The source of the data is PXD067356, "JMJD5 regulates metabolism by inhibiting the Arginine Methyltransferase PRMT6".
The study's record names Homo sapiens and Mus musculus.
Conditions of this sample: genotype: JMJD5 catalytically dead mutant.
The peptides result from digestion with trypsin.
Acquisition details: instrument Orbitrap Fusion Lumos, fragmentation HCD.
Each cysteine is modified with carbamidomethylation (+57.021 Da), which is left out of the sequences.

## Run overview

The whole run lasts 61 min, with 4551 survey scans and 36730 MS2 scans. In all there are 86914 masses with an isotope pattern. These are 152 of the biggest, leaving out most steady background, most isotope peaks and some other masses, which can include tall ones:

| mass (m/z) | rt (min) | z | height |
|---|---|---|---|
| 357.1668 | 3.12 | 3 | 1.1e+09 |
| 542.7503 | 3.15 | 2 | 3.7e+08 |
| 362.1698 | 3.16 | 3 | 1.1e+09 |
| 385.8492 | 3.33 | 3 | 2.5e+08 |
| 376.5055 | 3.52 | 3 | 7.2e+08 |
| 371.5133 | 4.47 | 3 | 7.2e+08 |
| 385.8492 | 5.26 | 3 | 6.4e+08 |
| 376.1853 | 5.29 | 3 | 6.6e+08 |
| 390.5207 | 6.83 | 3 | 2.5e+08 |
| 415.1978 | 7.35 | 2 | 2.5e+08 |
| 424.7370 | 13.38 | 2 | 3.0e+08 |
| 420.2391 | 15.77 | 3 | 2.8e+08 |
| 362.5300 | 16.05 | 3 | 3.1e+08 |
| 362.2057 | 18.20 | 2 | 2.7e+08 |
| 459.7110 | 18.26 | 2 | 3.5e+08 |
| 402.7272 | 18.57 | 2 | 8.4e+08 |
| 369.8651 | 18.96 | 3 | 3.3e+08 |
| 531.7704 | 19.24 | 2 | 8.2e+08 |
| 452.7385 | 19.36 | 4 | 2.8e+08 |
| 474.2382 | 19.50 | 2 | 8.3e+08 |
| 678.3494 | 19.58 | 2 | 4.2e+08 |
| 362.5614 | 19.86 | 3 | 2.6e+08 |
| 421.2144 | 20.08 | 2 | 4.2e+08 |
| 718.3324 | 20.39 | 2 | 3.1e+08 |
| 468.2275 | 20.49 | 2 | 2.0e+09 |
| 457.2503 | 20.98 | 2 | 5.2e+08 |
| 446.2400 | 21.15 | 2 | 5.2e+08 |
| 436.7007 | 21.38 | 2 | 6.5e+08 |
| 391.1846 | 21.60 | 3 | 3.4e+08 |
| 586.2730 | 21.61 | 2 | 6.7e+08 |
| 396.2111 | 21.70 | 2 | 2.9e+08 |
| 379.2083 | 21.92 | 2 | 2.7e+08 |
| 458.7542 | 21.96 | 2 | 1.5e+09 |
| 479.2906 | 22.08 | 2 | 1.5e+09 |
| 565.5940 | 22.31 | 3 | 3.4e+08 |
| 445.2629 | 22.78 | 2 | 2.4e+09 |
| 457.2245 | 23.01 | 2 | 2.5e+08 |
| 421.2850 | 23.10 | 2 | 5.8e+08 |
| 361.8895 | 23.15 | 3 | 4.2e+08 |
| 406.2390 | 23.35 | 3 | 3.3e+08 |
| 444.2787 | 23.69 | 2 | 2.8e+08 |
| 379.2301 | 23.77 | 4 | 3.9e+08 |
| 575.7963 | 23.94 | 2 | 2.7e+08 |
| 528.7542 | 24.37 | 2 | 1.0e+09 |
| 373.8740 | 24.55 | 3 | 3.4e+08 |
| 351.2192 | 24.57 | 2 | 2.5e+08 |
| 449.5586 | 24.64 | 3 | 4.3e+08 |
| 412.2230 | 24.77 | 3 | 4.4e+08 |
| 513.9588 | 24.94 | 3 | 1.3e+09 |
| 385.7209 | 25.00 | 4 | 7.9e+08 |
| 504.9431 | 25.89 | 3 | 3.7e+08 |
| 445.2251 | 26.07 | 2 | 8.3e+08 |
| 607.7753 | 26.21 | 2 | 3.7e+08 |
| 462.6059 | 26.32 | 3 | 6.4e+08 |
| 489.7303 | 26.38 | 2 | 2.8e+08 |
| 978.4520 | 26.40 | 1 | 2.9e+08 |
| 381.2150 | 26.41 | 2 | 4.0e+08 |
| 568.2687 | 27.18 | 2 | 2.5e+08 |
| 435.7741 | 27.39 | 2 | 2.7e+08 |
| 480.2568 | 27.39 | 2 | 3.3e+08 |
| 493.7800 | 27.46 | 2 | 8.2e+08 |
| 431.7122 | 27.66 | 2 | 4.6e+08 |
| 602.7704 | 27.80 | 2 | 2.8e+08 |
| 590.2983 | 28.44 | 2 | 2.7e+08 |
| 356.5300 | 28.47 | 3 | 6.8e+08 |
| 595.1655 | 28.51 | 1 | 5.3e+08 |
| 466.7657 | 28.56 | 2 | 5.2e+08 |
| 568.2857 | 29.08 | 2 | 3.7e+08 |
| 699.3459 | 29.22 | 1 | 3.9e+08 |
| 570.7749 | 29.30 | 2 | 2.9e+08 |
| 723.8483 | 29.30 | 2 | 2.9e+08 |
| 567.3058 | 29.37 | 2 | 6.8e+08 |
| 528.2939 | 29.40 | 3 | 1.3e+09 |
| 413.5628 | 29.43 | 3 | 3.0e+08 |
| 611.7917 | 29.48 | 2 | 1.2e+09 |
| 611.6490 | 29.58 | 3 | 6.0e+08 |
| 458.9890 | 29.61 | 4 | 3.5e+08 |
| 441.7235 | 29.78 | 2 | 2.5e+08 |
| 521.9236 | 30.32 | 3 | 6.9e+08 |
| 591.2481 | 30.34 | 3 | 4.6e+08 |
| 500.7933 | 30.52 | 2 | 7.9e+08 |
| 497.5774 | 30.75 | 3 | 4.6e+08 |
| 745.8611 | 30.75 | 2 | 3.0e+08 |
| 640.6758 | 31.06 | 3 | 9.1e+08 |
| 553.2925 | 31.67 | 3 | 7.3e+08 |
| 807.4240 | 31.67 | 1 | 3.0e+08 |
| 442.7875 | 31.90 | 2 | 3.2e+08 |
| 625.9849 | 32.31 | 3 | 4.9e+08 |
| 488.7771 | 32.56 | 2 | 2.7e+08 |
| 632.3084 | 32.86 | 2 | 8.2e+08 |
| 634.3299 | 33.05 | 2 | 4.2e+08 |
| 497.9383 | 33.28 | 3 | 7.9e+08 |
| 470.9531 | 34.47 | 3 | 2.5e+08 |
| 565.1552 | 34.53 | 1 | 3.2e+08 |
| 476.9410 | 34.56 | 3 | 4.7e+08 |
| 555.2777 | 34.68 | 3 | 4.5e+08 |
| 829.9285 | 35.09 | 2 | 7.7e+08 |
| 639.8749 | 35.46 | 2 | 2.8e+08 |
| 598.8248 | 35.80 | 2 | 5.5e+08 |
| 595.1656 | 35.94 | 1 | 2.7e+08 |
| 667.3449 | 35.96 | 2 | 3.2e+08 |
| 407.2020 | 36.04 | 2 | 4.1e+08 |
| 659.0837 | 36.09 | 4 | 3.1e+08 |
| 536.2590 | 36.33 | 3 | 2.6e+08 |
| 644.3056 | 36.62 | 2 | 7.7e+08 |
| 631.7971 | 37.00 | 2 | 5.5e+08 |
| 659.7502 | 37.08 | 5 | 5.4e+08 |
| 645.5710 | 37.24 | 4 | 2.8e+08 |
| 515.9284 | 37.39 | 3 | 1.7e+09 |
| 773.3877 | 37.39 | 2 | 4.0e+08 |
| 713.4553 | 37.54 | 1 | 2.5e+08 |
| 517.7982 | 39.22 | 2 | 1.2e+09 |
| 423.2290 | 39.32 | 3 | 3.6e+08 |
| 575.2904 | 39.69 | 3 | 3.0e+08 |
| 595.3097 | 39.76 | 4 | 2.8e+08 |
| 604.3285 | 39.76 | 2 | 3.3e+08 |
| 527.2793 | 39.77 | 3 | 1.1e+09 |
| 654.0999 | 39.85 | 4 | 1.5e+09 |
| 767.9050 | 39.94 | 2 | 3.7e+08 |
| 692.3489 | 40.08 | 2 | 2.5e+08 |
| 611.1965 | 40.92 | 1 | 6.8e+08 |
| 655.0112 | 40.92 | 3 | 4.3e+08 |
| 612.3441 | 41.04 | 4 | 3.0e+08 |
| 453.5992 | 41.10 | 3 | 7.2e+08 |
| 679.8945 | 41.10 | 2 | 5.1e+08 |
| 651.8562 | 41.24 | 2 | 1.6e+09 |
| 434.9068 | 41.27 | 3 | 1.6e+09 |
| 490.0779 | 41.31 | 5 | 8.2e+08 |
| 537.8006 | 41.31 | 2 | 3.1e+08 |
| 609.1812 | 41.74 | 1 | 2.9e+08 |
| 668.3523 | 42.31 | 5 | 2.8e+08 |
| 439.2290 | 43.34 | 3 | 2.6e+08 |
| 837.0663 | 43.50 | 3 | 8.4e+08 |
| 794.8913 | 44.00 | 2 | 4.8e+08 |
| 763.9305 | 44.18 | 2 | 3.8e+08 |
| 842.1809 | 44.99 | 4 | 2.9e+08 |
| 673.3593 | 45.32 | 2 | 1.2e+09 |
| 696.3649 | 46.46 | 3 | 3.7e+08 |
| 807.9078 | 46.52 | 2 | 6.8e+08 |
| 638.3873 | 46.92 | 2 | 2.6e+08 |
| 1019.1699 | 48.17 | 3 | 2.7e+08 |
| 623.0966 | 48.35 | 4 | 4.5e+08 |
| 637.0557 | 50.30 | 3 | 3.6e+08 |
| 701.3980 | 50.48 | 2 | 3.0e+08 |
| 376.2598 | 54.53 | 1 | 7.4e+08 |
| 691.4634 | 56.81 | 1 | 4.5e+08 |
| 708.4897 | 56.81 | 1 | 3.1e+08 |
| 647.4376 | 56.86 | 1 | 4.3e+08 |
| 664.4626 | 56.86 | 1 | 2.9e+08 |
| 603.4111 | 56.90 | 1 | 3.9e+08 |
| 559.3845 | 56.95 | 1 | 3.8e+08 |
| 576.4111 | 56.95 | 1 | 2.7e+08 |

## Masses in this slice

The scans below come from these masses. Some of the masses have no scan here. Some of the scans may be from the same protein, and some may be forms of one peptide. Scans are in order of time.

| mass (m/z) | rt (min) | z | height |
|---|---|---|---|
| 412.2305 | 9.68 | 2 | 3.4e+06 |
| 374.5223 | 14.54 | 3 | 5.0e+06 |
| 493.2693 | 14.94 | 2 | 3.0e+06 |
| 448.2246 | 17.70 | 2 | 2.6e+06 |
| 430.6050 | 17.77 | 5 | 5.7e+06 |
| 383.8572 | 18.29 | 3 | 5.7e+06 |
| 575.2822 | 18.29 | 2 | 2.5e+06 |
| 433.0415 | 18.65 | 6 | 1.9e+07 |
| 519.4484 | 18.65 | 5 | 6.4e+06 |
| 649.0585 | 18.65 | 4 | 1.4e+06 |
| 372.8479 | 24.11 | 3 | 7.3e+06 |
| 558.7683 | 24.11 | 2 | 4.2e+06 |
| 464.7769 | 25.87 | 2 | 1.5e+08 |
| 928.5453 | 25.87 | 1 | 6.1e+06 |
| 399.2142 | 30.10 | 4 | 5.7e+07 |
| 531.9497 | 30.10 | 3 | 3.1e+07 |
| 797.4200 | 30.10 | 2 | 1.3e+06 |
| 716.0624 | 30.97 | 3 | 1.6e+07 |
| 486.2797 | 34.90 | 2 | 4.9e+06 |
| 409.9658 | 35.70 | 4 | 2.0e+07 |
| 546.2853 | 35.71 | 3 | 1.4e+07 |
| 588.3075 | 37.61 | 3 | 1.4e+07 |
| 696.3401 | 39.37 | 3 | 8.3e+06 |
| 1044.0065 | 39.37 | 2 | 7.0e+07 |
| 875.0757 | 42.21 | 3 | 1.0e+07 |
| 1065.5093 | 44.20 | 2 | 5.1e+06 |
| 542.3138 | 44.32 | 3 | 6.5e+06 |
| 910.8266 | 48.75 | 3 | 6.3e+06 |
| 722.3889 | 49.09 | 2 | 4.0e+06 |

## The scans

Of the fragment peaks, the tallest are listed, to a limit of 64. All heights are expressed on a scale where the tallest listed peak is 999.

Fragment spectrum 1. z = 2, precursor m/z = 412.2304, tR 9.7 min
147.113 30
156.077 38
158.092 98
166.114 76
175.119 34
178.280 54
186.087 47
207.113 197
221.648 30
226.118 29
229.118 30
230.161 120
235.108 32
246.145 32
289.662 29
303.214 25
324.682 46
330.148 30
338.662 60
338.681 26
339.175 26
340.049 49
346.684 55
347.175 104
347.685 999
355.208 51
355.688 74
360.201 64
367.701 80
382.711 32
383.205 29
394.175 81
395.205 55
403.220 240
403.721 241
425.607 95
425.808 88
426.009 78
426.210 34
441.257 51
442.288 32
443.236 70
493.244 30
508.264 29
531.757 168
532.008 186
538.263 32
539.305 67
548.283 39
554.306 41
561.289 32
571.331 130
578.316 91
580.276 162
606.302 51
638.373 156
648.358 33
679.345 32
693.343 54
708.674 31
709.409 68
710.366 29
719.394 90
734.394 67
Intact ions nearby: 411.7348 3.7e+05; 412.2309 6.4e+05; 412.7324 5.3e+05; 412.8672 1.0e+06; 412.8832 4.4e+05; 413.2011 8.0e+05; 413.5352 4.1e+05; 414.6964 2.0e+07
Best candidate: NAVRHNL
Posterior probability: 99%
Labelled peaks: 158.092 -> a2 | 186.087 -> b2 | 229.118 -> y2-NH3 | 246.145 -> y2 | 289.662 -> b5^2 | 346.684 -> b6^2 | 355.208 -> y6^2 | 383.205 -> y3 | 403.721 -> prec-NH3^2 | 441.257 -> b4 | 539.305 -> y4 | 561.289 -> b5-NH3 | 578.316 -> b5 | 638.373 -> y5 | 709.409 -> y6

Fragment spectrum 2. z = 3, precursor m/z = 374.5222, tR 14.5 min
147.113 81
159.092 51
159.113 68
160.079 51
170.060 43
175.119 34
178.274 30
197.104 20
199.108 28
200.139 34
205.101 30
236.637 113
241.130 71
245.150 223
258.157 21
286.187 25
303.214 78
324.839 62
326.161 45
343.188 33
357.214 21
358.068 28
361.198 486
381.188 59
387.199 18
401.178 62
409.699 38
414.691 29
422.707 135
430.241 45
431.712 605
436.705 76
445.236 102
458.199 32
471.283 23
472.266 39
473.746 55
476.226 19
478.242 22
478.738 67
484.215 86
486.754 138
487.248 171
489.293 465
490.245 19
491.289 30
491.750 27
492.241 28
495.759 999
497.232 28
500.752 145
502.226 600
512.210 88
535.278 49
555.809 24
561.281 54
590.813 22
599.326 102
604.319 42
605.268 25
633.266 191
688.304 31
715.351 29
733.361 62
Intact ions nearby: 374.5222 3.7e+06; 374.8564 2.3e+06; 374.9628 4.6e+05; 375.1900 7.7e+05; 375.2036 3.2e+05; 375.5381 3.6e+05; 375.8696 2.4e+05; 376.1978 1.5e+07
Best candidate: MTREDWRK
Posterior probability: 99%
Labelled peaks: 147.113 -> y1 | 159.092 -> W immonium | 205.101 -> a2 | 236.637 -> y3-NH3^2 | 245.150 -> y3^2 | 258.157 -> TR internal | 286.187 -> y2-NH3 | 303.214 -> y2 | 343.188 -> WR internal | 361.198 -> a3 | 387.199 -> TRE internal | 401.178 -> RED internal | 445.236 -> y6^2 | 471.283 -> y3-H2O | 472.266 -> y3-NH3 | 486.754 -> y7-H2O^2 | 487.248 -> y7-NH3^2 | 489.293 -> y3 | 495.759 -> y7^2 | 502.226 -> TRED internal | 561.281 -> prec^2 | 604.319 -> y4 | 605.268 -> a5 | 633.266 -> b5 | 715.351 -> y5-H2O | 733.361 -> y5

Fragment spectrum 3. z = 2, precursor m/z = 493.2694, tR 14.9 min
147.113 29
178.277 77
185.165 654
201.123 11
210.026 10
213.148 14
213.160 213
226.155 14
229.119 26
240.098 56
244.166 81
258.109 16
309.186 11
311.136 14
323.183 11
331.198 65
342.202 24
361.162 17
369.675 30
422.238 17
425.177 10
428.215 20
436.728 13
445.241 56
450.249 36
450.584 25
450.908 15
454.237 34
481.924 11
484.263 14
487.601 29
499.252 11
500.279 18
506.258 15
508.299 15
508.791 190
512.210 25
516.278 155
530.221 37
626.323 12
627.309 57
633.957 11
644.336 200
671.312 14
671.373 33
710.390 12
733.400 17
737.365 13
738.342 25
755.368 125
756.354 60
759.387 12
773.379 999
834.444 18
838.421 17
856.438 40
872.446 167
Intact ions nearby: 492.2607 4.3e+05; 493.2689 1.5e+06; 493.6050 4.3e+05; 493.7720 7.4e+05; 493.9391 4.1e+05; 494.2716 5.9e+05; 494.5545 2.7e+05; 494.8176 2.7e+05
Best candidate: LVEQANSPK
Posterior probability: 99%
Labelled peaks: 147.113 -> y1 | 185.165 -> a2 | 201.123 -> VE-CO internal | 213.160 -> b2 | 226.155 -> y2-H2O | 229.119 -> VE internal | 240.098 -> EQ-H2O internal | 244.166 -> y2 | 258.109 -> EQ internal | 331.198 -> y3 | 342.202 -> b3 | 428.215 -> y4-NH3 | 436.728 -> y8^2 | 445.241 -> y4 | 484.263 -> prec-H2O^2 | 499.252 -> y5-NH3 | 516.278 -> y5 | 626.323 -> y6-H2O | 627.309 -> y6-NH3 | 644.336 -> y6 | 755.368 -> y7-H2O | 756.354 -> y7-NH3 | 773.379 -> y7 | 872.446 -> y8

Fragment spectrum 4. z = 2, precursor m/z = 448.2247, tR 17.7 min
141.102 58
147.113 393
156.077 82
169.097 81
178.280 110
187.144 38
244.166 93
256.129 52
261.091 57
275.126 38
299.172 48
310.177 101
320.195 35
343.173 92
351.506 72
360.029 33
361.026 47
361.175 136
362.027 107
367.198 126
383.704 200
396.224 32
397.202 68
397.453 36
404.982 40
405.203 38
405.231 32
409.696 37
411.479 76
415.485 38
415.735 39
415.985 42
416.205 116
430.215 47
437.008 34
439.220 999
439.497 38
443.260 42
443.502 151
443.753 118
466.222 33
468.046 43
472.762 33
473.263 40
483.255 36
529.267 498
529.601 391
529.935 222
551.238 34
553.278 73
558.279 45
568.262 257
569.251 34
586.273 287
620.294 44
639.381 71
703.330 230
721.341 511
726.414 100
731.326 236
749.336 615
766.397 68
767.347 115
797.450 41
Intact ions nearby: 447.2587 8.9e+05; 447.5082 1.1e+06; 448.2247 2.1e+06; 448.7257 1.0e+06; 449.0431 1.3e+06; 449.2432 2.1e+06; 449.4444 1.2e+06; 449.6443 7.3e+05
Best candidate: EGRWGYK
Posterior probability: 95%
Labelled peaks: 147.113 -> y1 | 310.177 -> y2 | 343.173 -> b3 | 367.198 -> y3 | 383.704 -> y6^2 | 439.220 -> prec-H2O^2 | 553.278 -> y4 | 558.279 -> a5 | 568.262 -> b5-H2O | 569.251 -> b5-NH3 | 586.273 -> b5 | 721.341 -> a6 | 731.326 -> b6-H2O | 749.336 -> b6 | 766.397 -> y6

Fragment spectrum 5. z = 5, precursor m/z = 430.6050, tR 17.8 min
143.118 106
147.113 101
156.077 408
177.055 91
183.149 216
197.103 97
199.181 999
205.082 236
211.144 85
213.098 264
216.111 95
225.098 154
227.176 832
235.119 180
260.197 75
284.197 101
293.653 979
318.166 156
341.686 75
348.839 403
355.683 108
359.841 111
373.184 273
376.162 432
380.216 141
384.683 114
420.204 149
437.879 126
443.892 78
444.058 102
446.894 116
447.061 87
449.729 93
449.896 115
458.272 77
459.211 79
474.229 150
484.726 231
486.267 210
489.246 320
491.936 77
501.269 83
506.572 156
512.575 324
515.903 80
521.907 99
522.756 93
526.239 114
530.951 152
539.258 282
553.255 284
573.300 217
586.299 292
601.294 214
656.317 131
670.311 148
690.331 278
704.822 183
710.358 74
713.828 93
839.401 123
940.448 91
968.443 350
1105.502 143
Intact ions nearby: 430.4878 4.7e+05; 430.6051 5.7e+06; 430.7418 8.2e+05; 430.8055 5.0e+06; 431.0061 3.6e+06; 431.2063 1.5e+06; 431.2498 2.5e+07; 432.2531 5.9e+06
Best candidate: RESLSHEEHPHSHPLYGH
Posterior probability: 99%
Labelled peaks: 156.077 -> y1 | 183.149 -> PL-CO internal | 197.103 -> SH-CO internal | 211.144 -> PL internal | 213.098 -> y2 | 225.098 -> SH internal | 235.119 -> HP internal | 293.653 -> y5^2 | 348.839 -> y9^3 | 355.683 -> b6^2 | 373.184 -> b3 | 376.162 -> y3 | 420.204 -> b7^2 | 458.272 -> a4 | 459.211 -> HPHS internal | 474.229 -> y8^2 | 484.726 -> b8^2 | 486.267 -> b4 | 489.246 -> y4 | 521.907 -> b13^3 | 522.756 -> y9^2 | 526.239 -> y13^3 | 553.255 -> b9^2 | 573.300 -> b5 | 586.299 -> y5 | 670.311 -> b11^2 | 704.822 -> b12-H2O^2 | 710.358 -> b6 | 713.828 -> b12^2 | 839.401 -> b7 | 940.448 -> a8 | 968.443 -> b8 | 1105.502 -> b9

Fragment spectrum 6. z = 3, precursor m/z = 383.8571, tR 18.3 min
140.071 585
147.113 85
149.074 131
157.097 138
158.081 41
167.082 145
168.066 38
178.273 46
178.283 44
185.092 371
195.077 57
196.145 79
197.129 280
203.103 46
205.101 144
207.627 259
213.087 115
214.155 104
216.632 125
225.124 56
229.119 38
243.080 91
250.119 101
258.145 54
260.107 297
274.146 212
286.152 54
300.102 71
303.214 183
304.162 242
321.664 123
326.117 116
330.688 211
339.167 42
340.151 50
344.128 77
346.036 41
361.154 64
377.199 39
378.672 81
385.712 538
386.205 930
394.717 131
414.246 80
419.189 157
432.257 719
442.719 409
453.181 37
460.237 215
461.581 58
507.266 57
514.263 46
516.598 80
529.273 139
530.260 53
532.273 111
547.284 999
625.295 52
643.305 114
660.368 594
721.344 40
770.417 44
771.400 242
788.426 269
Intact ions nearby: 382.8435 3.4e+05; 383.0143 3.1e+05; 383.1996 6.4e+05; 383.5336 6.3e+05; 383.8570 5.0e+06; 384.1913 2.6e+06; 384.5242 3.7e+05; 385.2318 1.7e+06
Best candidate: ETMQIDERK
Posterior probability: 99%
Labelled peaks: 147.113 -> y1 | 203.103 -> a2 | 207.627 -> y3-H2O^2 | 213.087 -> b2-H2O | 216.632 -> y3^2 | 229.119 -> ID internal | 260.107 -> MQ internal | 274.146 -> y4^2 | 286.152 -> ER internal | 303.214 -> y2 | 330.688 -> y5^2 | 344.128 -> b3-H2O | 361.154 -> TMQ internal | 385.712 -> y6-H2O^2 | 386.205 -> y6-NH3^2 | 394.717 -> y6^2 | 414.246 -> y3-H2O | 432.257 -> y3 | 460.237 -> y7^2 | 514.263 -> IDER internal | 529.273 -> y4-H2O | 530.260 -> y4-NH3 | 547.284 -> y4 | 660.368 -> y5 | 770.417 -> y6-H2O | 771.400 -> y6-NH3 | 788.426 -> y6

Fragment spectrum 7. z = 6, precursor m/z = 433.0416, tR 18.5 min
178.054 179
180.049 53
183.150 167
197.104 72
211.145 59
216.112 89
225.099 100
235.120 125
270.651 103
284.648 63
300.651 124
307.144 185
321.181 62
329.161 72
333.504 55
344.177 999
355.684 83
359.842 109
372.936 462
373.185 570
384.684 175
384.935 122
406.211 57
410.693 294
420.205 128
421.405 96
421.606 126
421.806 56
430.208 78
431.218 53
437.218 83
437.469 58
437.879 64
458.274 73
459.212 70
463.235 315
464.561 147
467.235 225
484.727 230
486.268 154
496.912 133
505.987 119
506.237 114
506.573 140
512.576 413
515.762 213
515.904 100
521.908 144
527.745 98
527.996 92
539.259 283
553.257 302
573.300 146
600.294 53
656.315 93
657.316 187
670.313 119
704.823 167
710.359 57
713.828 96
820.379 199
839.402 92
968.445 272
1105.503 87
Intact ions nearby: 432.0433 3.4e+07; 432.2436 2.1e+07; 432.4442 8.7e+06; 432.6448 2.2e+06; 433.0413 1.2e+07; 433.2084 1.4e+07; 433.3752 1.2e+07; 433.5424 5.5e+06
Relative to scan 5, this peptide measures about 444.22 Da heavier. Recurring here: that scan's b7^2, b8, b8^2, b9, b9^2, b11^2, b12^2 and b13^3. Shifted by that mass, divided by the ion's charge: that scan's y1 to 600.294 (y5 here), y2 to 657.316 (y6 here), y3 to 820.379 (y7 here), y5^2 to 515.762 (y9^2 here), y9^3 to 496.912 (y13^3 here).
Best candidate: RESLSHEEHPHSHPLYGHGVCK
Posterior probability: 99%
Labelled peaks: 183.150 -> PL-CO internal | 197.104 -> SH-CO internal | 211.145 -> PL internal | 225.099 -> SH internal | 235.120 -> HP internal | 300.651 -> y5^2 | 307.144 -> y2 | 329.161 -> y6^2 | 344.177 -> y9^3 | 355.684 -> b6^2 | 373.185 -> b3 | 406.211 -> y3 | 410.693 -> y7^2 | 420.205 -> b7^2 | 430.208 -> prec-NH3^6 | 458.274 -> a4 | 459.212 -> HPHS internal | 463.235 -> y4 | 464.561 -> y12^3 | 467.235 -> y8^2 | 484.727 -> b8^2 | 486.268 -> b4 | 496.912 -> y13^3 | 515.762 -> y9^2 | 521.908 -> b13^3 | 553.257 -> b9^2 | 573.300 -> b5 | 600.294 -> y5 | 657.316 -> y6 | 670.313 -> b11^2 | 704.823 -> b12-H2O^2 | 710.359 -> b6 | 713.828 -> b12^2 | 820.379 -> y7 | 839.402 -> b7 | 968.445 -> b8 | 1105.503 -> b9

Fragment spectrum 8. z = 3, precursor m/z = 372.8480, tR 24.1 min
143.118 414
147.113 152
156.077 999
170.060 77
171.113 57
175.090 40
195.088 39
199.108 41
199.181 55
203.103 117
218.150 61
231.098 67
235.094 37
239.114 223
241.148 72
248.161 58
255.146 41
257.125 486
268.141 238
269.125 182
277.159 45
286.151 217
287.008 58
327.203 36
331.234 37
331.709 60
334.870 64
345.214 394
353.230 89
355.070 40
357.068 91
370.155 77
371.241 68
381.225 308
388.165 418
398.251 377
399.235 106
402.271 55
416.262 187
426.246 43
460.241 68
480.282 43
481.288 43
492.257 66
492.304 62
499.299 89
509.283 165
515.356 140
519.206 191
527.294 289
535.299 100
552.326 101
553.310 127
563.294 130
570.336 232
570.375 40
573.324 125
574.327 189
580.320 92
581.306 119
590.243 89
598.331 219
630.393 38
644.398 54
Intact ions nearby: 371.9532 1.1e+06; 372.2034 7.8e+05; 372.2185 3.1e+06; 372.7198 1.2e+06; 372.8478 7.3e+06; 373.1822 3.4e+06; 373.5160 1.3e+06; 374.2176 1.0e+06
Best candidate: ERLQAMMTH
Posterior probability: 99%
Labelled peaks: 156.077 -> y1 | 239.114 -> y2-H2O | 255.146 -> b4-H2O^2 | 257.125 -> y2 | 268.141 -> b2-H2O | 269.125 -> b2-NH3 | 286.151 -> b2 | 370.155 -> y3-H2O | 371.241 -> a3 | 381.225 -> b3-H2O | 388.165 -> y3 | 398.251 -> RLQ internal | 399.235 -> b3 | 499.299 -> a4 | 509.283 -> b4-H2O | 519.206 -> y4 | 527.294 -> b4 | 570.336 -> a5 | 580.320 -> b5-H2O | 581.306 -> b5-NH3 | 590.243 -> y5 | 598.331 -> b5

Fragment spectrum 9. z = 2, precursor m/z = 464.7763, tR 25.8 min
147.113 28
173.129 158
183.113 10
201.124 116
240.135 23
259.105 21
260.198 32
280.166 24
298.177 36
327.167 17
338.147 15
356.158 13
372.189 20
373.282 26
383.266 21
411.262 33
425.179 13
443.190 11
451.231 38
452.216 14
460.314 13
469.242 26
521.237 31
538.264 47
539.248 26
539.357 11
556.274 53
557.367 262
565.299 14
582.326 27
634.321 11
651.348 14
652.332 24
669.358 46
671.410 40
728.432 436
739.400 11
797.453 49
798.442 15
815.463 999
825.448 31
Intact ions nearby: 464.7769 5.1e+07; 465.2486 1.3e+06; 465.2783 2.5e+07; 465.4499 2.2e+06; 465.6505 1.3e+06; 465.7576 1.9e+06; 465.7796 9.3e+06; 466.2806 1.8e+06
Best candidate: ISGNPSLIK
Posterior probability: 99%
Labelled peaks: 147.113 -> y1 | 173.129 -> a2 | 183.113 -> b2-H2O | 201.124 -> b2 | 240.135 -> b3-H2O | 259.105 -> SGN internal | 260.198 -> y2 | 280.166 -> PSL-H2O internal | 298.177 -> PSL internal | 356.158 -> SGNP internal | 372.189 -> b4 | 373.282 -> y3 | 411.262 -> PSLI internal | 451.231 -> b5-H2O | 452.216 -> b5-NH3 | 460.314 -> y4 | 469.242 -> b5 | 538.264 -> b6-H2O | 539.248 -> b6-NH3 | 539.357 -> y5-H2O | 556.274 -> b6 | 557.367 -> y5 | 651.348 -> b7-H2O | 652.332 -> b7-NH3 | 669.358 -> b7 | 671.410 -> y6 | 728.432 -> y7 | 797.453 -> y8-H2O | 798.442 -> y8-NH3 | 815.463 -> y8

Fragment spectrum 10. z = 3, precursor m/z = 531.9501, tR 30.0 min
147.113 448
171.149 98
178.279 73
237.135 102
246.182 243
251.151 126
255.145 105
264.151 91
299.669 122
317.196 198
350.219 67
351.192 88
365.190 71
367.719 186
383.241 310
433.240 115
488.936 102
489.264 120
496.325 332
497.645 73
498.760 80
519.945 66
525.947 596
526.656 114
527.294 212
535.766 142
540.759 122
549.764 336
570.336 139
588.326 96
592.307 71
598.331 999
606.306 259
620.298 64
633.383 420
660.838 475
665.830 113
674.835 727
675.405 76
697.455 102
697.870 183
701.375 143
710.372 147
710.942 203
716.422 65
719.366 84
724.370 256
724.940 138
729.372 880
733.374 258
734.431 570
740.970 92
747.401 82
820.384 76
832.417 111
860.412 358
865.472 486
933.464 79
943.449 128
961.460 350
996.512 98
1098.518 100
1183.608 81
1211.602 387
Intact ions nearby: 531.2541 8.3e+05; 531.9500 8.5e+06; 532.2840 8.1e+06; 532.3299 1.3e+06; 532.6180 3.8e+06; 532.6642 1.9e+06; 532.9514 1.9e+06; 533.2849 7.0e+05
Compared with scan 8, the neutral mass is about 477.31 Da heavier. Recurring here: scan 8's b4 and b5. Moved by the same mass: scan 8's y1 to 633.383 (y5 here), y2 to 734.431 (y6 here), y3 to 865.472 (y7 here), y4 to 996.512 (y8 here).
Best candidate: ERLQAMMTHLHVK
Posterior probability: 95%
Labelled peaks: 147.113 -> y1 | 237.135 -> HV internal | 246.182 -> y2 | 251.151 -> HL internal | 255.145 -> b4-H2O^2 | 264.151 -> b4^2 | 299.669 -> b5^2 | 317.196 -> y5^2 | 350.219 -> LHV internal | 365.190 -> b6^2 | 367.719 -> y6^2 | 383.241 -> y3 | 433.240 -> y7^2 | 488.936 -> y12^3 | 496.325 -> y4 | 498.760 -> y8^2 | 525.947 -> prec-H2O^3 | 527.294 -> b4 | 540.759 -> b9-H2O^2 | 549.764 -> b9^2 | 570.336 -> a5 | 598.331 -> b5 | 606.306 -> b10^2 | 633.383 -> y5 | 665.830 -> b11-H2O^2 | 674.835 -> b11^2 | 701.375 -> a6 | 716.422 -> y6-H2O | 724.370 -> b12^2 | 729.372 -> b6 | 734.431 -> y6 | 832.417 -> a7 | 860.412 -> b7 | 865.472 -> y7 | 933.464 -> a8 | 943.449 -> b8-H2O | 961.460 -> b8 | 996.512 -> y8 | 1098.518 -> b9 | 1183.608 -> a10 | 1211.602 -> b10

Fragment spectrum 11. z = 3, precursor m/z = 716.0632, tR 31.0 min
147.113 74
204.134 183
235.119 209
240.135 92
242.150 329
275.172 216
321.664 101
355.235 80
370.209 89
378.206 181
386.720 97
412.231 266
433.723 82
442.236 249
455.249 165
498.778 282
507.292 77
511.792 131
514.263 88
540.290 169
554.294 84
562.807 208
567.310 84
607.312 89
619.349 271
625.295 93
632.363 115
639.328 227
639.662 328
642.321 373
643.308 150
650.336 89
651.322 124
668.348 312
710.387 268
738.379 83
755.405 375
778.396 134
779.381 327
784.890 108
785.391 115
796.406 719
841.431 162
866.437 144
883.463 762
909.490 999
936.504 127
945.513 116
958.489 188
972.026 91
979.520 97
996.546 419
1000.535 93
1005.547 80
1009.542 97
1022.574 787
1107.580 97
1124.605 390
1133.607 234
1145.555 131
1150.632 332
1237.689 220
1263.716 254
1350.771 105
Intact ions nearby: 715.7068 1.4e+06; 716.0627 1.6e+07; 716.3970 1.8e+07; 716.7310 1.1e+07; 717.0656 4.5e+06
Best candidate: KQQEQLQLQLLQQQHAGK
Posterior probability: 99%
Labelled peaks: 147.113 -> y1 | 204.134 -> y2 | 240.135 -> b2-NH3 | 242.150 -> QL internal | 275.172 -> y3 | 321.664 -> b5^2 | 355.235 -> LQL internal | 370.209 -> QLQ internal | 378.206 -> b6^2 | 412.231 -> y4 | 433.723 -> b7-NH3^2 | 442.236 -> b7^2 | 455.249 -> y8^2 | 498.778 -> b8^2 | 511.792 -> y9^2 | 514.263 -> b4 | 540.290 -> y5 | 554.294 -> b9-NH3^2 | 562.807 -> b9^2 | 567.310 -> y10-NH3^2 | 619.349 -> b10^2 | 625.295 -> b5-NH3 | 632.363 -> y11^2 | 642.321 -> b5 | 651.322 -> y6-NH3 | 668.348 -> y6 | 710.387 -> prec-NH3^3 | 738.379 -> b6-NH3 | 755.405 -> b6 | 779.381 -> y7-NH3 | 796.406 -> y7 | 866.437 -> b7-NH3 | 883.463 -> b7 | 909.490 -> y8 | 936.504 -> b15^2 | 945.513 -> y16^2 | 972.026 -> b16^2 | 979.520 -> b8-NH3 | 996.546 -> b8 | 1000.535 -> b17^2 | 1005.547 -> y9-NH3 | 1009.542 -> y17^2 | 1022.574 -> y9 | 1107.580 -> b9-NH3 | 1124.605 -> b9 | 1133.607 -> y10-NH3 | 1150.632 -> y10 | 1237.689 -> b10 | 1263.716 -> y11 | 1350.771 -> b11

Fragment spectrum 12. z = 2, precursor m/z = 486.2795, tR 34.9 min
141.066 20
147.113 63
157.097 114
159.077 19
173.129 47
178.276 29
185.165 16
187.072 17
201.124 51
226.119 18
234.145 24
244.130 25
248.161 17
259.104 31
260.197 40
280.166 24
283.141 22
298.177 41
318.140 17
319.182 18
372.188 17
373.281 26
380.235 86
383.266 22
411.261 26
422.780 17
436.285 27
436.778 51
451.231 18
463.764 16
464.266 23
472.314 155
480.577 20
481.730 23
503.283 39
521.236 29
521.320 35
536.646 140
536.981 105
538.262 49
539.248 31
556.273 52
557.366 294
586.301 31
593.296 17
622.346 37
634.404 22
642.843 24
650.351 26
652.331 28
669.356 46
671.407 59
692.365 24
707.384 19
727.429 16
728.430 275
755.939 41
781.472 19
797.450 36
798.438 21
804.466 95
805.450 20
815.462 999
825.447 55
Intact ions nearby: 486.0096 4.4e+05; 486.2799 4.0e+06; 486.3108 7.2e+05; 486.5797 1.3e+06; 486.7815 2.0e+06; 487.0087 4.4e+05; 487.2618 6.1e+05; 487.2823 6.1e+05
Against scan 9, this peptide measures about 43.01 Da heavier. Recurring here: that scan's y1, y2, y3, y5, y6, y7 and y8. Moved by the same mass: scan 9's b2 to 244.130.
Best candidate: (+43.01)-ISGNPSLIK
Posterior probability: 80%
Other possibilities: something else [20%]
Labelled peaks: 147.113 -> y1 | 157.097 -> b1 | 173.129 -> SL-CO internal | 201.124 -> SL internal | 226.119 -> b2-H2O | 244.130 -> b2 | 259.104 -> SGN internal | 260.197 -> y2 | 280.166 -> PSL-H2O internal | 283.141 -> b3-H2O | 298.177 -> PSL internal | 373.281 -> y3 | 411.261 -> PSLI internal | 557.366 -> y5 | 671.407 -> y6 | 728.430 -> y7 | 797.450 -> y8-H2O | 798.438 -> y8-NH3 | 815.462 -> y8 | 825.447 -> b8

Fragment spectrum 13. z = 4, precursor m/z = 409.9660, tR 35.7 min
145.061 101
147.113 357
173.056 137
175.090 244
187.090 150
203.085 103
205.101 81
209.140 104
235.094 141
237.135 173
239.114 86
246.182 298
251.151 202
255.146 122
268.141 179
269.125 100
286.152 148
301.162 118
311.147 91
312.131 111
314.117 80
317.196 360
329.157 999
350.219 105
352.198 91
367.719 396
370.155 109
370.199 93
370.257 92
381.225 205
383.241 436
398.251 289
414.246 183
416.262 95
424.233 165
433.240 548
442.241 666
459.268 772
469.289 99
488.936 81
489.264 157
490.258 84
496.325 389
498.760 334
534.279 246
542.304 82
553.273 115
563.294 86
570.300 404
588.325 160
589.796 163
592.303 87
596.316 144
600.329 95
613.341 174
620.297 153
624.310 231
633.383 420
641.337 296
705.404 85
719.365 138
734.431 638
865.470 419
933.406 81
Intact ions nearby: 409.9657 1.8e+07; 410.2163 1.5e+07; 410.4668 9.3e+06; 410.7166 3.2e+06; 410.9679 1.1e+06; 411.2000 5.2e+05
Against scan 10, this peptide measures about 43.01 Da heavier. Recurring here: scan 10's y5, y5^2, y6, y6^2, y7, y7^2, y8^2 and y12^3. Shifted by that mass: that scan's b4 to 570.300, b5 to 641.337.
Best candidate: (+43.01)-ERLQAMMTHLHVK
Posterior probability: 85%
Other possibilities: something else [15%]
Labelled peaks: 145.061 -> a1 | 147.113 -> y1 | 173.056 -> b1 | 175.090 -> AM-CO internal | 203.085 -> AM internal | 209.140 -> HV-CO internal | 237.135 -> HV internal | 239.114 -> TH internal | 246.182 -> y2 | 251.151 -> HL internal | 301.162 -> a2 | 311.147 -> b2-H2O | 312.131 -> b2-NH3 | 317.196 -> y5^2 | 329.157 -> b2 | 350.219 -> LHV internal | 352.198 -> THL internal | 367.719 -> y6^2 | 370.155 -> MTH internal | 383.241 -> y3 | 398.251 -> RLQ internal | 414.246 -> a3 | 424.233 -> b3-H2O | 433.240 -> y7^2 | 442.241 -> b3 | 469.289 -> RLQA internal | 488.936 -> y12^3 | 496.325 -> y4 | 498.760 -> y8^2 | 534.279 -> y9^2 | 542.304 -> a4 | 553.273 -> b4-NH3 | 570.300 -> b4 | 589.796 -> y10-NH3^2 | 613.341 -> a5 | 624.310 -> b5-NH3 | 633.383 -> y5 | 641.337 -> b5 | 734.431 -> y6 | 865.470 -> y7

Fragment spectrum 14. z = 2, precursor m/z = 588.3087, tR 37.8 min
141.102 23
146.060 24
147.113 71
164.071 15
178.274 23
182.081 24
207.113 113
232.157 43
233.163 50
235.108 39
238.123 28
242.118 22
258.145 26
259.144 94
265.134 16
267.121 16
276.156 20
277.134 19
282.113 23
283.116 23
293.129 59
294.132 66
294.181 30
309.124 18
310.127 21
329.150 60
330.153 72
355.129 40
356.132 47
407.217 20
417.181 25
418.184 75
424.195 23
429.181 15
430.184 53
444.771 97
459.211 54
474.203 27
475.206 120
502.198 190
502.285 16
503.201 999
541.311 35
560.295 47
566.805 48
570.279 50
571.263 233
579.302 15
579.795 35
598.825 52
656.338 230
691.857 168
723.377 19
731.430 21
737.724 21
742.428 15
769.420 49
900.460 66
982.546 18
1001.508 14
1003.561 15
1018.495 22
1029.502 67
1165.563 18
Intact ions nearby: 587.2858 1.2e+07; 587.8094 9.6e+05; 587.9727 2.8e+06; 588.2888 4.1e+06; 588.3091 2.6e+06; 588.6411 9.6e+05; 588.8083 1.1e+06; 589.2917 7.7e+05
Best candidate: (+43.01)-EDLRVLMEK
Posterior probability: 85%
Other possibilities: something else [15%]
Labelled peaks: 147.113 -> y1 | 258.145 -> y2-H2O | 276.156 -> y2 | 444.771 -> y7^2 | 502.285 -> y8^2 | 579.302 -> prec-H2O^2 | 579.795 -> prec-NH3^2 | 656.338 -> b5 | 769.420 -> b6 | 900.460 -> b7 | 1001.508 -> a8 | 1003.561 -> y8 | 1029.502 -> b8

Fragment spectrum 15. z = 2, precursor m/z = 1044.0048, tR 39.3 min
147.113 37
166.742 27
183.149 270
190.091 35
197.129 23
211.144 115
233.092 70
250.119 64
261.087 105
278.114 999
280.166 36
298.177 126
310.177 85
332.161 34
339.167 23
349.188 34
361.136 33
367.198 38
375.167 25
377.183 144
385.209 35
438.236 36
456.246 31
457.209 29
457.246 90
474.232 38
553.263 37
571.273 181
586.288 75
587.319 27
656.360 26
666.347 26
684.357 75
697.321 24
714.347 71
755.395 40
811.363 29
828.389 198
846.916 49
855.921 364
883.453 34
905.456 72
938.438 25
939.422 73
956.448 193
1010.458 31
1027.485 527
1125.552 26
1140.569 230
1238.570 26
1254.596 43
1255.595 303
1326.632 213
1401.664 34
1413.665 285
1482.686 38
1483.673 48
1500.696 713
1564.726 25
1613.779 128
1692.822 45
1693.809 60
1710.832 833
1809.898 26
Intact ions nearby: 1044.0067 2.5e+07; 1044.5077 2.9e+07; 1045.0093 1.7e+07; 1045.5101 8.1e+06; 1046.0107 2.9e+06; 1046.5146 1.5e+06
Best candidate: YNVPISSADIAQNQEFYK
Posterior probability: 99%
Labelled peaks: 147.113 -> y1 | 183.149 -> PI-CO internal | 197.129 -> VP internal | 211.144 -> PI internal | 250.119 -> a2 | 261.087 -> b2-NH3 | 278.114 -> b2 | 280.166 -> PIS-H2O internal | 298.177 -> PIS internal | 310.177 -> y2 | 349.188 -> a3 | 361.136 -> SSAD internal | 377.183 -> b3 | 385.209 -> PISS internal | 456.246 -> PISSA internal | 457.209 -> b4-NH3 | 457.246 -> y3 | 474.232 -> b4 | 571.273 -> PISSAD internal | 586.288 -> y4 | 587.319 -> b5 | 697.321 -> y5-NH3 | 714.347 -> y5 | 811.363 -> y6-NH3 | 828.389 -> y6 | 846.916 -> y15-H2O^2 | 855.921 -> y15^2 | 905.456 -> y16^2 | 938.438 -> y7-H2O | 939.422 -> y7-NH3 | 956.448 -> y7 | 1010.458 -> y8-NH3 | 1027.485 -> y8 | 1140.569 -> y9 | 1238.570 -> y10-NH3 | 1255.595 -> y10 | 1326.632 -> y11 | 1413.665 -> y12 | 1482.686 -> y13-H2O | 1483.673 -> y13-NH3 | 1500.696 -> y13 | 1613.779 -> y14 | 1692.822 -> y15-H2O | 1693.809 -> y15-NH3 | 1710.832 -> y15 | 1809.898 -> y16

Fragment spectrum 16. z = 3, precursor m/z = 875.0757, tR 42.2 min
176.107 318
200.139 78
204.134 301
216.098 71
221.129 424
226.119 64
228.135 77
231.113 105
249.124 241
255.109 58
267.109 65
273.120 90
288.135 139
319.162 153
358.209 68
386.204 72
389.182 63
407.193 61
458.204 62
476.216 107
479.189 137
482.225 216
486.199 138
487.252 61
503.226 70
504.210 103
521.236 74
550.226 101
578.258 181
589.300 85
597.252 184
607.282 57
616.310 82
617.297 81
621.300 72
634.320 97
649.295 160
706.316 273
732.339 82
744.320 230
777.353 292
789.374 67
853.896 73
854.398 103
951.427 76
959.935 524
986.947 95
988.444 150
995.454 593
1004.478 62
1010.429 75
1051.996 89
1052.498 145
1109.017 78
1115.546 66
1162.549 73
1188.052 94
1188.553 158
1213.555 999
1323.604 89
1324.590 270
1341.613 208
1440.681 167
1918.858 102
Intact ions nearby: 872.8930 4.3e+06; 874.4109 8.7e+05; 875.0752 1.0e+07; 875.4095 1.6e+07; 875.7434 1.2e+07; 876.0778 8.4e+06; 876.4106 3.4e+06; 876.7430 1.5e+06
Best candidate: FTGTNIAPDEHVQPQLMFDYDGK
Posterior probability: 99%
Labelled peaks: 200.139 -> NI-CO internal | 204.134 -> y2 | 216.098 -> TN internal | 221.129 -> a2 | 226.119 -> QP internal | 228.135 -> NI internal | 231.113 -> b2-H2O | 249.124 -> b2 | 255.109 -> GTN-H2O internal | 267.109 -> EH internal | 273.120 -> GTN internal | 288.135 -> b3-H2O | 319.162 -> y3 | 386.204 -> GTNI internal | 389.182 -> b4-H2O | 407.193 -> b4 | 479.189 -> PDEH internal | 482.225 -> y4 | 503.226 -> b5-H2O | 504.210 -> b5-NH3 | 521.236 -> b5 | 578.258 -> PDEHV internal | 597.252 -> y5 | 607.282 -> y10^2 | 616.310 -> b6-H2O | 617.297 -> b6-NH3 | 634.320 -> b6 | 706.316 -> PDEHVQ internal | 732.339 -> PQLMFD internal | 744.320 -> y6 | 789.374 -> y13^2 | 853.896 -> y14^2 | 854.398 -> y14^2 M+1 | 951.427 -> y16-NH3^2 | 959.935 -> y16^2 | 986.947 -> y17-NH3^2 | 988.444 -> y8 | 995.454 -> y17^2 | 1051.996 -> y18^2 | 1052.498 -> y18^2 M+1 | 1109.017 -> y19^2 | 1188.052 -> y21^2 | 1188.553 -> y21^2 M+1 | 1213.555 -> y10 | 1323.604 -> y11-H2O | 1324.590 -> y11-NH3 | 1341.613 -> y11 | 1440.681 -> y12 | 1918.858 -> y16

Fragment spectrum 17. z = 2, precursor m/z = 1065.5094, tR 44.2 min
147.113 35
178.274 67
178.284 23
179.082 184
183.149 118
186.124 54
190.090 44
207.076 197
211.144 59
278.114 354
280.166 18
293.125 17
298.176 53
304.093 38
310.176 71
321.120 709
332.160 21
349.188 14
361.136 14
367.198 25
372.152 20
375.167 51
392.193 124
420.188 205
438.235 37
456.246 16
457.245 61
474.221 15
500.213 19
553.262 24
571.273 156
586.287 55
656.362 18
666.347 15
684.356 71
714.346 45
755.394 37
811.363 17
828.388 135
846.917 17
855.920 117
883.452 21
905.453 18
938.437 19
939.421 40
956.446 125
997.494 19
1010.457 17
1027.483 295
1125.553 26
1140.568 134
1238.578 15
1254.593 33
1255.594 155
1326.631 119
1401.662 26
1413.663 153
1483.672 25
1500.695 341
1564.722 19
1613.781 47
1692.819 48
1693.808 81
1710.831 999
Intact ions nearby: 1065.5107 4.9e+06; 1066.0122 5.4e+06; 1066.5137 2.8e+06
Against scan 15, the neutral mass is about 43.01 Da heavier. The peaks in common include scan 15's y10, y11, y12, y13, y14, y15, y15^2 and y16^2. Moved by the same mass: scan 15's b2 to 321.120, b3 to 420.188.
Best candidate: (+43.01)-YNVPISSADIAQNQEFYK
Posterior probability: 80%
Other possibilities: something else [20%]
Labelled peaks: 147.113 -> y1 | 179.082 -> a1 | 183.149 -> PI-CO internal | 207.076 -> b1 | 211.144 -> PI internal | 280.166 -> PIS-H2O internal | 293.125 -> a2 | 298.176 -> PIS internal | 304.093 -> b2-NH3 | 310.176 -> y2 | 321.120 -> b2 | 361.136 -> SSAD internal | 372.152 -> NQE internal | 392.193 -> a3 | 420.188 -> b3 | 456.246 -> PISSA internal | 457.245 -> y3 | 500.213 -> b4-NH3 | 571.273 -> PISSAD internal | 586.287 -> y4 | 714.346 -> y5 | 811.363 -> y6-NH3 | 828.388 -> y6 | 846.917 -> y15-H2O^2 | 855.920 -> y15^2 | 905.453 -> y16^2 | 938.437 -> y7-H2O | 939.421 -> y7-NH3 | 956.446 -> y7 | 1010.457 -> y8-NH3 | 1027.483 -> y8 | 1140.568 -> y9 | 1238.578 -> y10-NH3 | 1255.594 -> y10 | 1326.631 -> y11 | 1413.663 -> y12 | 1483.672 -> y13-NH3 | 1500.695 -> y13 | 1613.781 -> y14 | 1692.819 -> y15-H2O | 1693.808 -> y15-NH3 | 1710.831 -> y15

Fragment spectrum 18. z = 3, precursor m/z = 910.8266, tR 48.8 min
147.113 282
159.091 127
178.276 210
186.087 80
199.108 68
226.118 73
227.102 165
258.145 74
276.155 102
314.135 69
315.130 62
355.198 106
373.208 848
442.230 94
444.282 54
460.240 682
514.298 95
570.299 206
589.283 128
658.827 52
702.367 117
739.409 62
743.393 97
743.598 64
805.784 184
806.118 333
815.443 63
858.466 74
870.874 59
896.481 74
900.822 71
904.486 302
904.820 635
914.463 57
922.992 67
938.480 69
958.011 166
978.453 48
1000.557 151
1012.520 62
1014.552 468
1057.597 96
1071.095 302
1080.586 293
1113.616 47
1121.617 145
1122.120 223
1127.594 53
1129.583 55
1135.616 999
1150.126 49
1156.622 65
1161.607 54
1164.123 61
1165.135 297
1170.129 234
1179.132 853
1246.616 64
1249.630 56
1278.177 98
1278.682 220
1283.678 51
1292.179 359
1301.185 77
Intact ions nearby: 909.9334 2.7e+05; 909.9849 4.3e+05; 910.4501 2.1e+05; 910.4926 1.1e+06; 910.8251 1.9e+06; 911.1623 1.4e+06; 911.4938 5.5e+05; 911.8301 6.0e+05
Best candidate: NAEVRPPFTYASLIRQAILESPEK as its M+1 isotope
Posterior probability: 99%
Labelled peaks: 147.113 -> y1 | 186.087 -> b2 | 199.108 -> PE-CO internal | 227.102 -> PE internal | 258.145 -> y2-H2O | 276.155 -> y2 | 314.135 -> ESP internal | 315.130 -> b3 | 355.198 -> y3-H2O | 373.208 -> y3 | 442.230 -> y4-H2O | 460.240 -> y4 | 570.299 -> b5 | 589.283 -> y5 | 702.367 -> y6 | 805.784 -> y21^3 | 806.118 -> y21^3 M+1 | 815.443 -> y7 | 858.466 -> b15^2 | 904.486 -> prec-H2O^3 | 904.820 -> prec-NH3^3 | 958.011 -> b17^2 | 1012.520 -> b9 | 1014.552 -> y9 | 1071.095 -> b19^2 | 1080.586 -> y19^2 | 1135.616 -> b20^2 | 1150.126 -> y20-NH3^2 | 1170.129 -> b21-H2O^2 | 1179.132 -> b21^2 | 1246.616 -> b11 | 1283.678 -> b23-NH3^2 | 1292.179 -> b23^2

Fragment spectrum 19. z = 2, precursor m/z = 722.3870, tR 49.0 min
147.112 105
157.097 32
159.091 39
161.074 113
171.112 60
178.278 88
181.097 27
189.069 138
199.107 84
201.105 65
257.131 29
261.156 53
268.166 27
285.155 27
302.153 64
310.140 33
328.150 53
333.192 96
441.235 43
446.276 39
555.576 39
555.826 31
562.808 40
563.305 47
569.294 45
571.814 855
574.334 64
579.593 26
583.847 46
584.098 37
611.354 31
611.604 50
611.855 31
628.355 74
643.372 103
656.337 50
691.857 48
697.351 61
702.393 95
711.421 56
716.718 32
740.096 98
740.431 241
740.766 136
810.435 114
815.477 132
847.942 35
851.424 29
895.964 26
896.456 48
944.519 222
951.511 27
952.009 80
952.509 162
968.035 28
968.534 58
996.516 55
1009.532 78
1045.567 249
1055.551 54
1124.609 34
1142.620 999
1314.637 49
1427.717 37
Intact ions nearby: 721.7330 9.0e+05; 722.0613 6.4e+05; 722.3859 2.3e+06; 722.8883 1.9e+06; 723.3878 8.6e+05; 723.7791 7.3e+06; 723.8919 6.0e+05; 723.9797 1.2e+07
Best candidate: GMIPTELQQLWK
Posterior probability: 99%
Labelled peaks: 147.112 -> y1 | 159.091 -> W immonium | 161.074 -> a2 | 171.112 -> PT-CO internal | 181.097 -> PT-H2O internal | 189.069 -> b2 | 199.107 -> PT internal | 302.153 -> b3 | 310.140 -> PTE-H2O internal | 328.150 -> PTE internal | 333.192 -> y2 | 441.235 -> IPTE internal | 446.276 -> y3 | 562.808 -> y9-H2O^2 | 563.305 -> y9-NH3^2 | 569.294 -> PTELQ internal | 571.814 -> y9^2 | 574.334 -> y4 | 628.355 -> y10^2 | 697.351 -> PTELQQ internal | 702.393 -> y5 | 815.477 -> y6 | 944.519 -> y7 | 1045.567 -> y8 | 1124.609 -> y9-H2O | 1142.620 -> y9

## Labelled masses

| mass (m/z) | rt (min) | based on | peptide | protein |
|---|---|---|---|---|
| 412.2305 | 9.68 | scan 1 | NAVRHNL | FOXP1 (or a close relative) |
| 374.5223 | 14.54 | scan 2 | MTREDWRK | SLU7 |
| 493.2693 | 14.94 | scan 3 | LVEQANSPK | SLU7 |
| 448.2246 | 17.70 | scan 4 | EGRWGYK | SLU7 |
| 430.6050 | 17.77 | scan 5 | RESLSHEEHPHSHPLYGH | FOXP1 |
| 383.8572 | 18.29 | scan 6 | ETMQIDERK | SLU7 |
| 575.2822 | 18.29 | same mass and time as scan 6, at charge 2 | ETMQIDERK | SLU7 |
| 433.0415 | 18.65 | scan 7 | RESLSHEEHPHSHPLYGHGVCK | FOXP1 |
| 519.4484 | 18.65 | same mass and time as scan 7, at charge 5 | RESLSHEEHPHSHPLYGHGVCK | FOXP1 |
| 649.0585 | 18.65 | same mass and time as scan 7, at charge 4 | RESLSHEEHPHSHPLYGHGVCK | FOXP1 |
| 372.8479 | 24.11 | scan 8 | ERLQAMMTH | FOXP1 (or a close relative) |
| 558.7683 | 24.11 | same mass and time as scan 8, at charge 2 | ERLQAMMTH | FOXP1 (or a close relative) |
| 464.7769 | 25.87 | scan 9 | ISGNPSLIK | FOXP1 |
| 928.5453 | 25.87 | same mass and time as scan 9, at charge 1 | ISGNPSLIK | FOXP1 |
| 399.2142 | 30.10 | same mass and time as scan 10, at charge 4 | ERLQAMMTHLHVK | FOXP1 |
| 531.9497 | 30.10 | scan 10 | ERLQAMMTHLHVK | FOXP1 |
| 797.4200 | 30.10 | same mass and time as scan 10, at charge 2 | ERLQAMMTHLHVK | FOXP1 |
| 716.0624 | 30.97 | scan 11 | KQQEQLQLQLLQQQHAGK | FOXP1 |
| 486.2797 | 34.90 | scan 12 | (+43.01)-ISGNPSLIK (uncertain) | FOXP1, if the peptide is right |
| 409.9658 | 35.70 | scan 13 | (+43.01)-ERLQAMMTHLHVK | FOXP1 |
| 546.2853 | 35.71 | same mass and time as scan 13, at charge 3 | (+43.01)-ERLQAMMTHLHVK | FOXP1 |
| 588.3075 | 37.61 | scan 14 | (+43.01)-EDLRVLMEK | S100A10 |
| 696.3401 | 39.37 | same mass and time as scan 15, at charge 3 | YNVPISSADIAQNQEFYK | FOXP1 |
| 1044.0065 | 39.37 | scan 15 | YNVPISSADIAQNQEFYK | FOXP1 |
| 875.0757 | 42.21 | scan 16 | FTGTNIAPDEHVQPQLMFDYDGK | SLU7 |
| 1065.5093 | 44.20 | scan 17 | (+43.01)-YNVPISSADIAQNQEFYK (uncertain) | FOXP1, if the peptide is right |
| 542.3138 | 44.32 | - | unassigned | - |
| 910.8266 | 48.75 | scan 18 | NAEVRPPFTYASLIRQAILESPEK as its M+1 isotope | FOXP1 |
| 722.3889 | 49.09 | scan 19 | GMIPTELQQLWK | FOXP1 |

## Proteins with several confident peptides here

- Scans 1, 5, 7, 8, 9, 10, 11, 13, 15, 18 and 19: 10 peptides of Forkhead box protein P1 (FOXP1, Q9H334). These scans cover residues 149-166, 222-233, 288-309, 360-372, 443-484, 511-517 and 549-557 of its 677 residues. 2 of the peptides could also come from a close relative. Scans 12 and 17 may belong here too.
- Scans 2, 3, 4, 6 and 16: 5 peptides of Pre-mRNA-splicing factor SLU7 (SLU7, O95391). These scans cover residues 28-35, 144-166, 209-217, 438-444 and 541-549 of its 586 residues.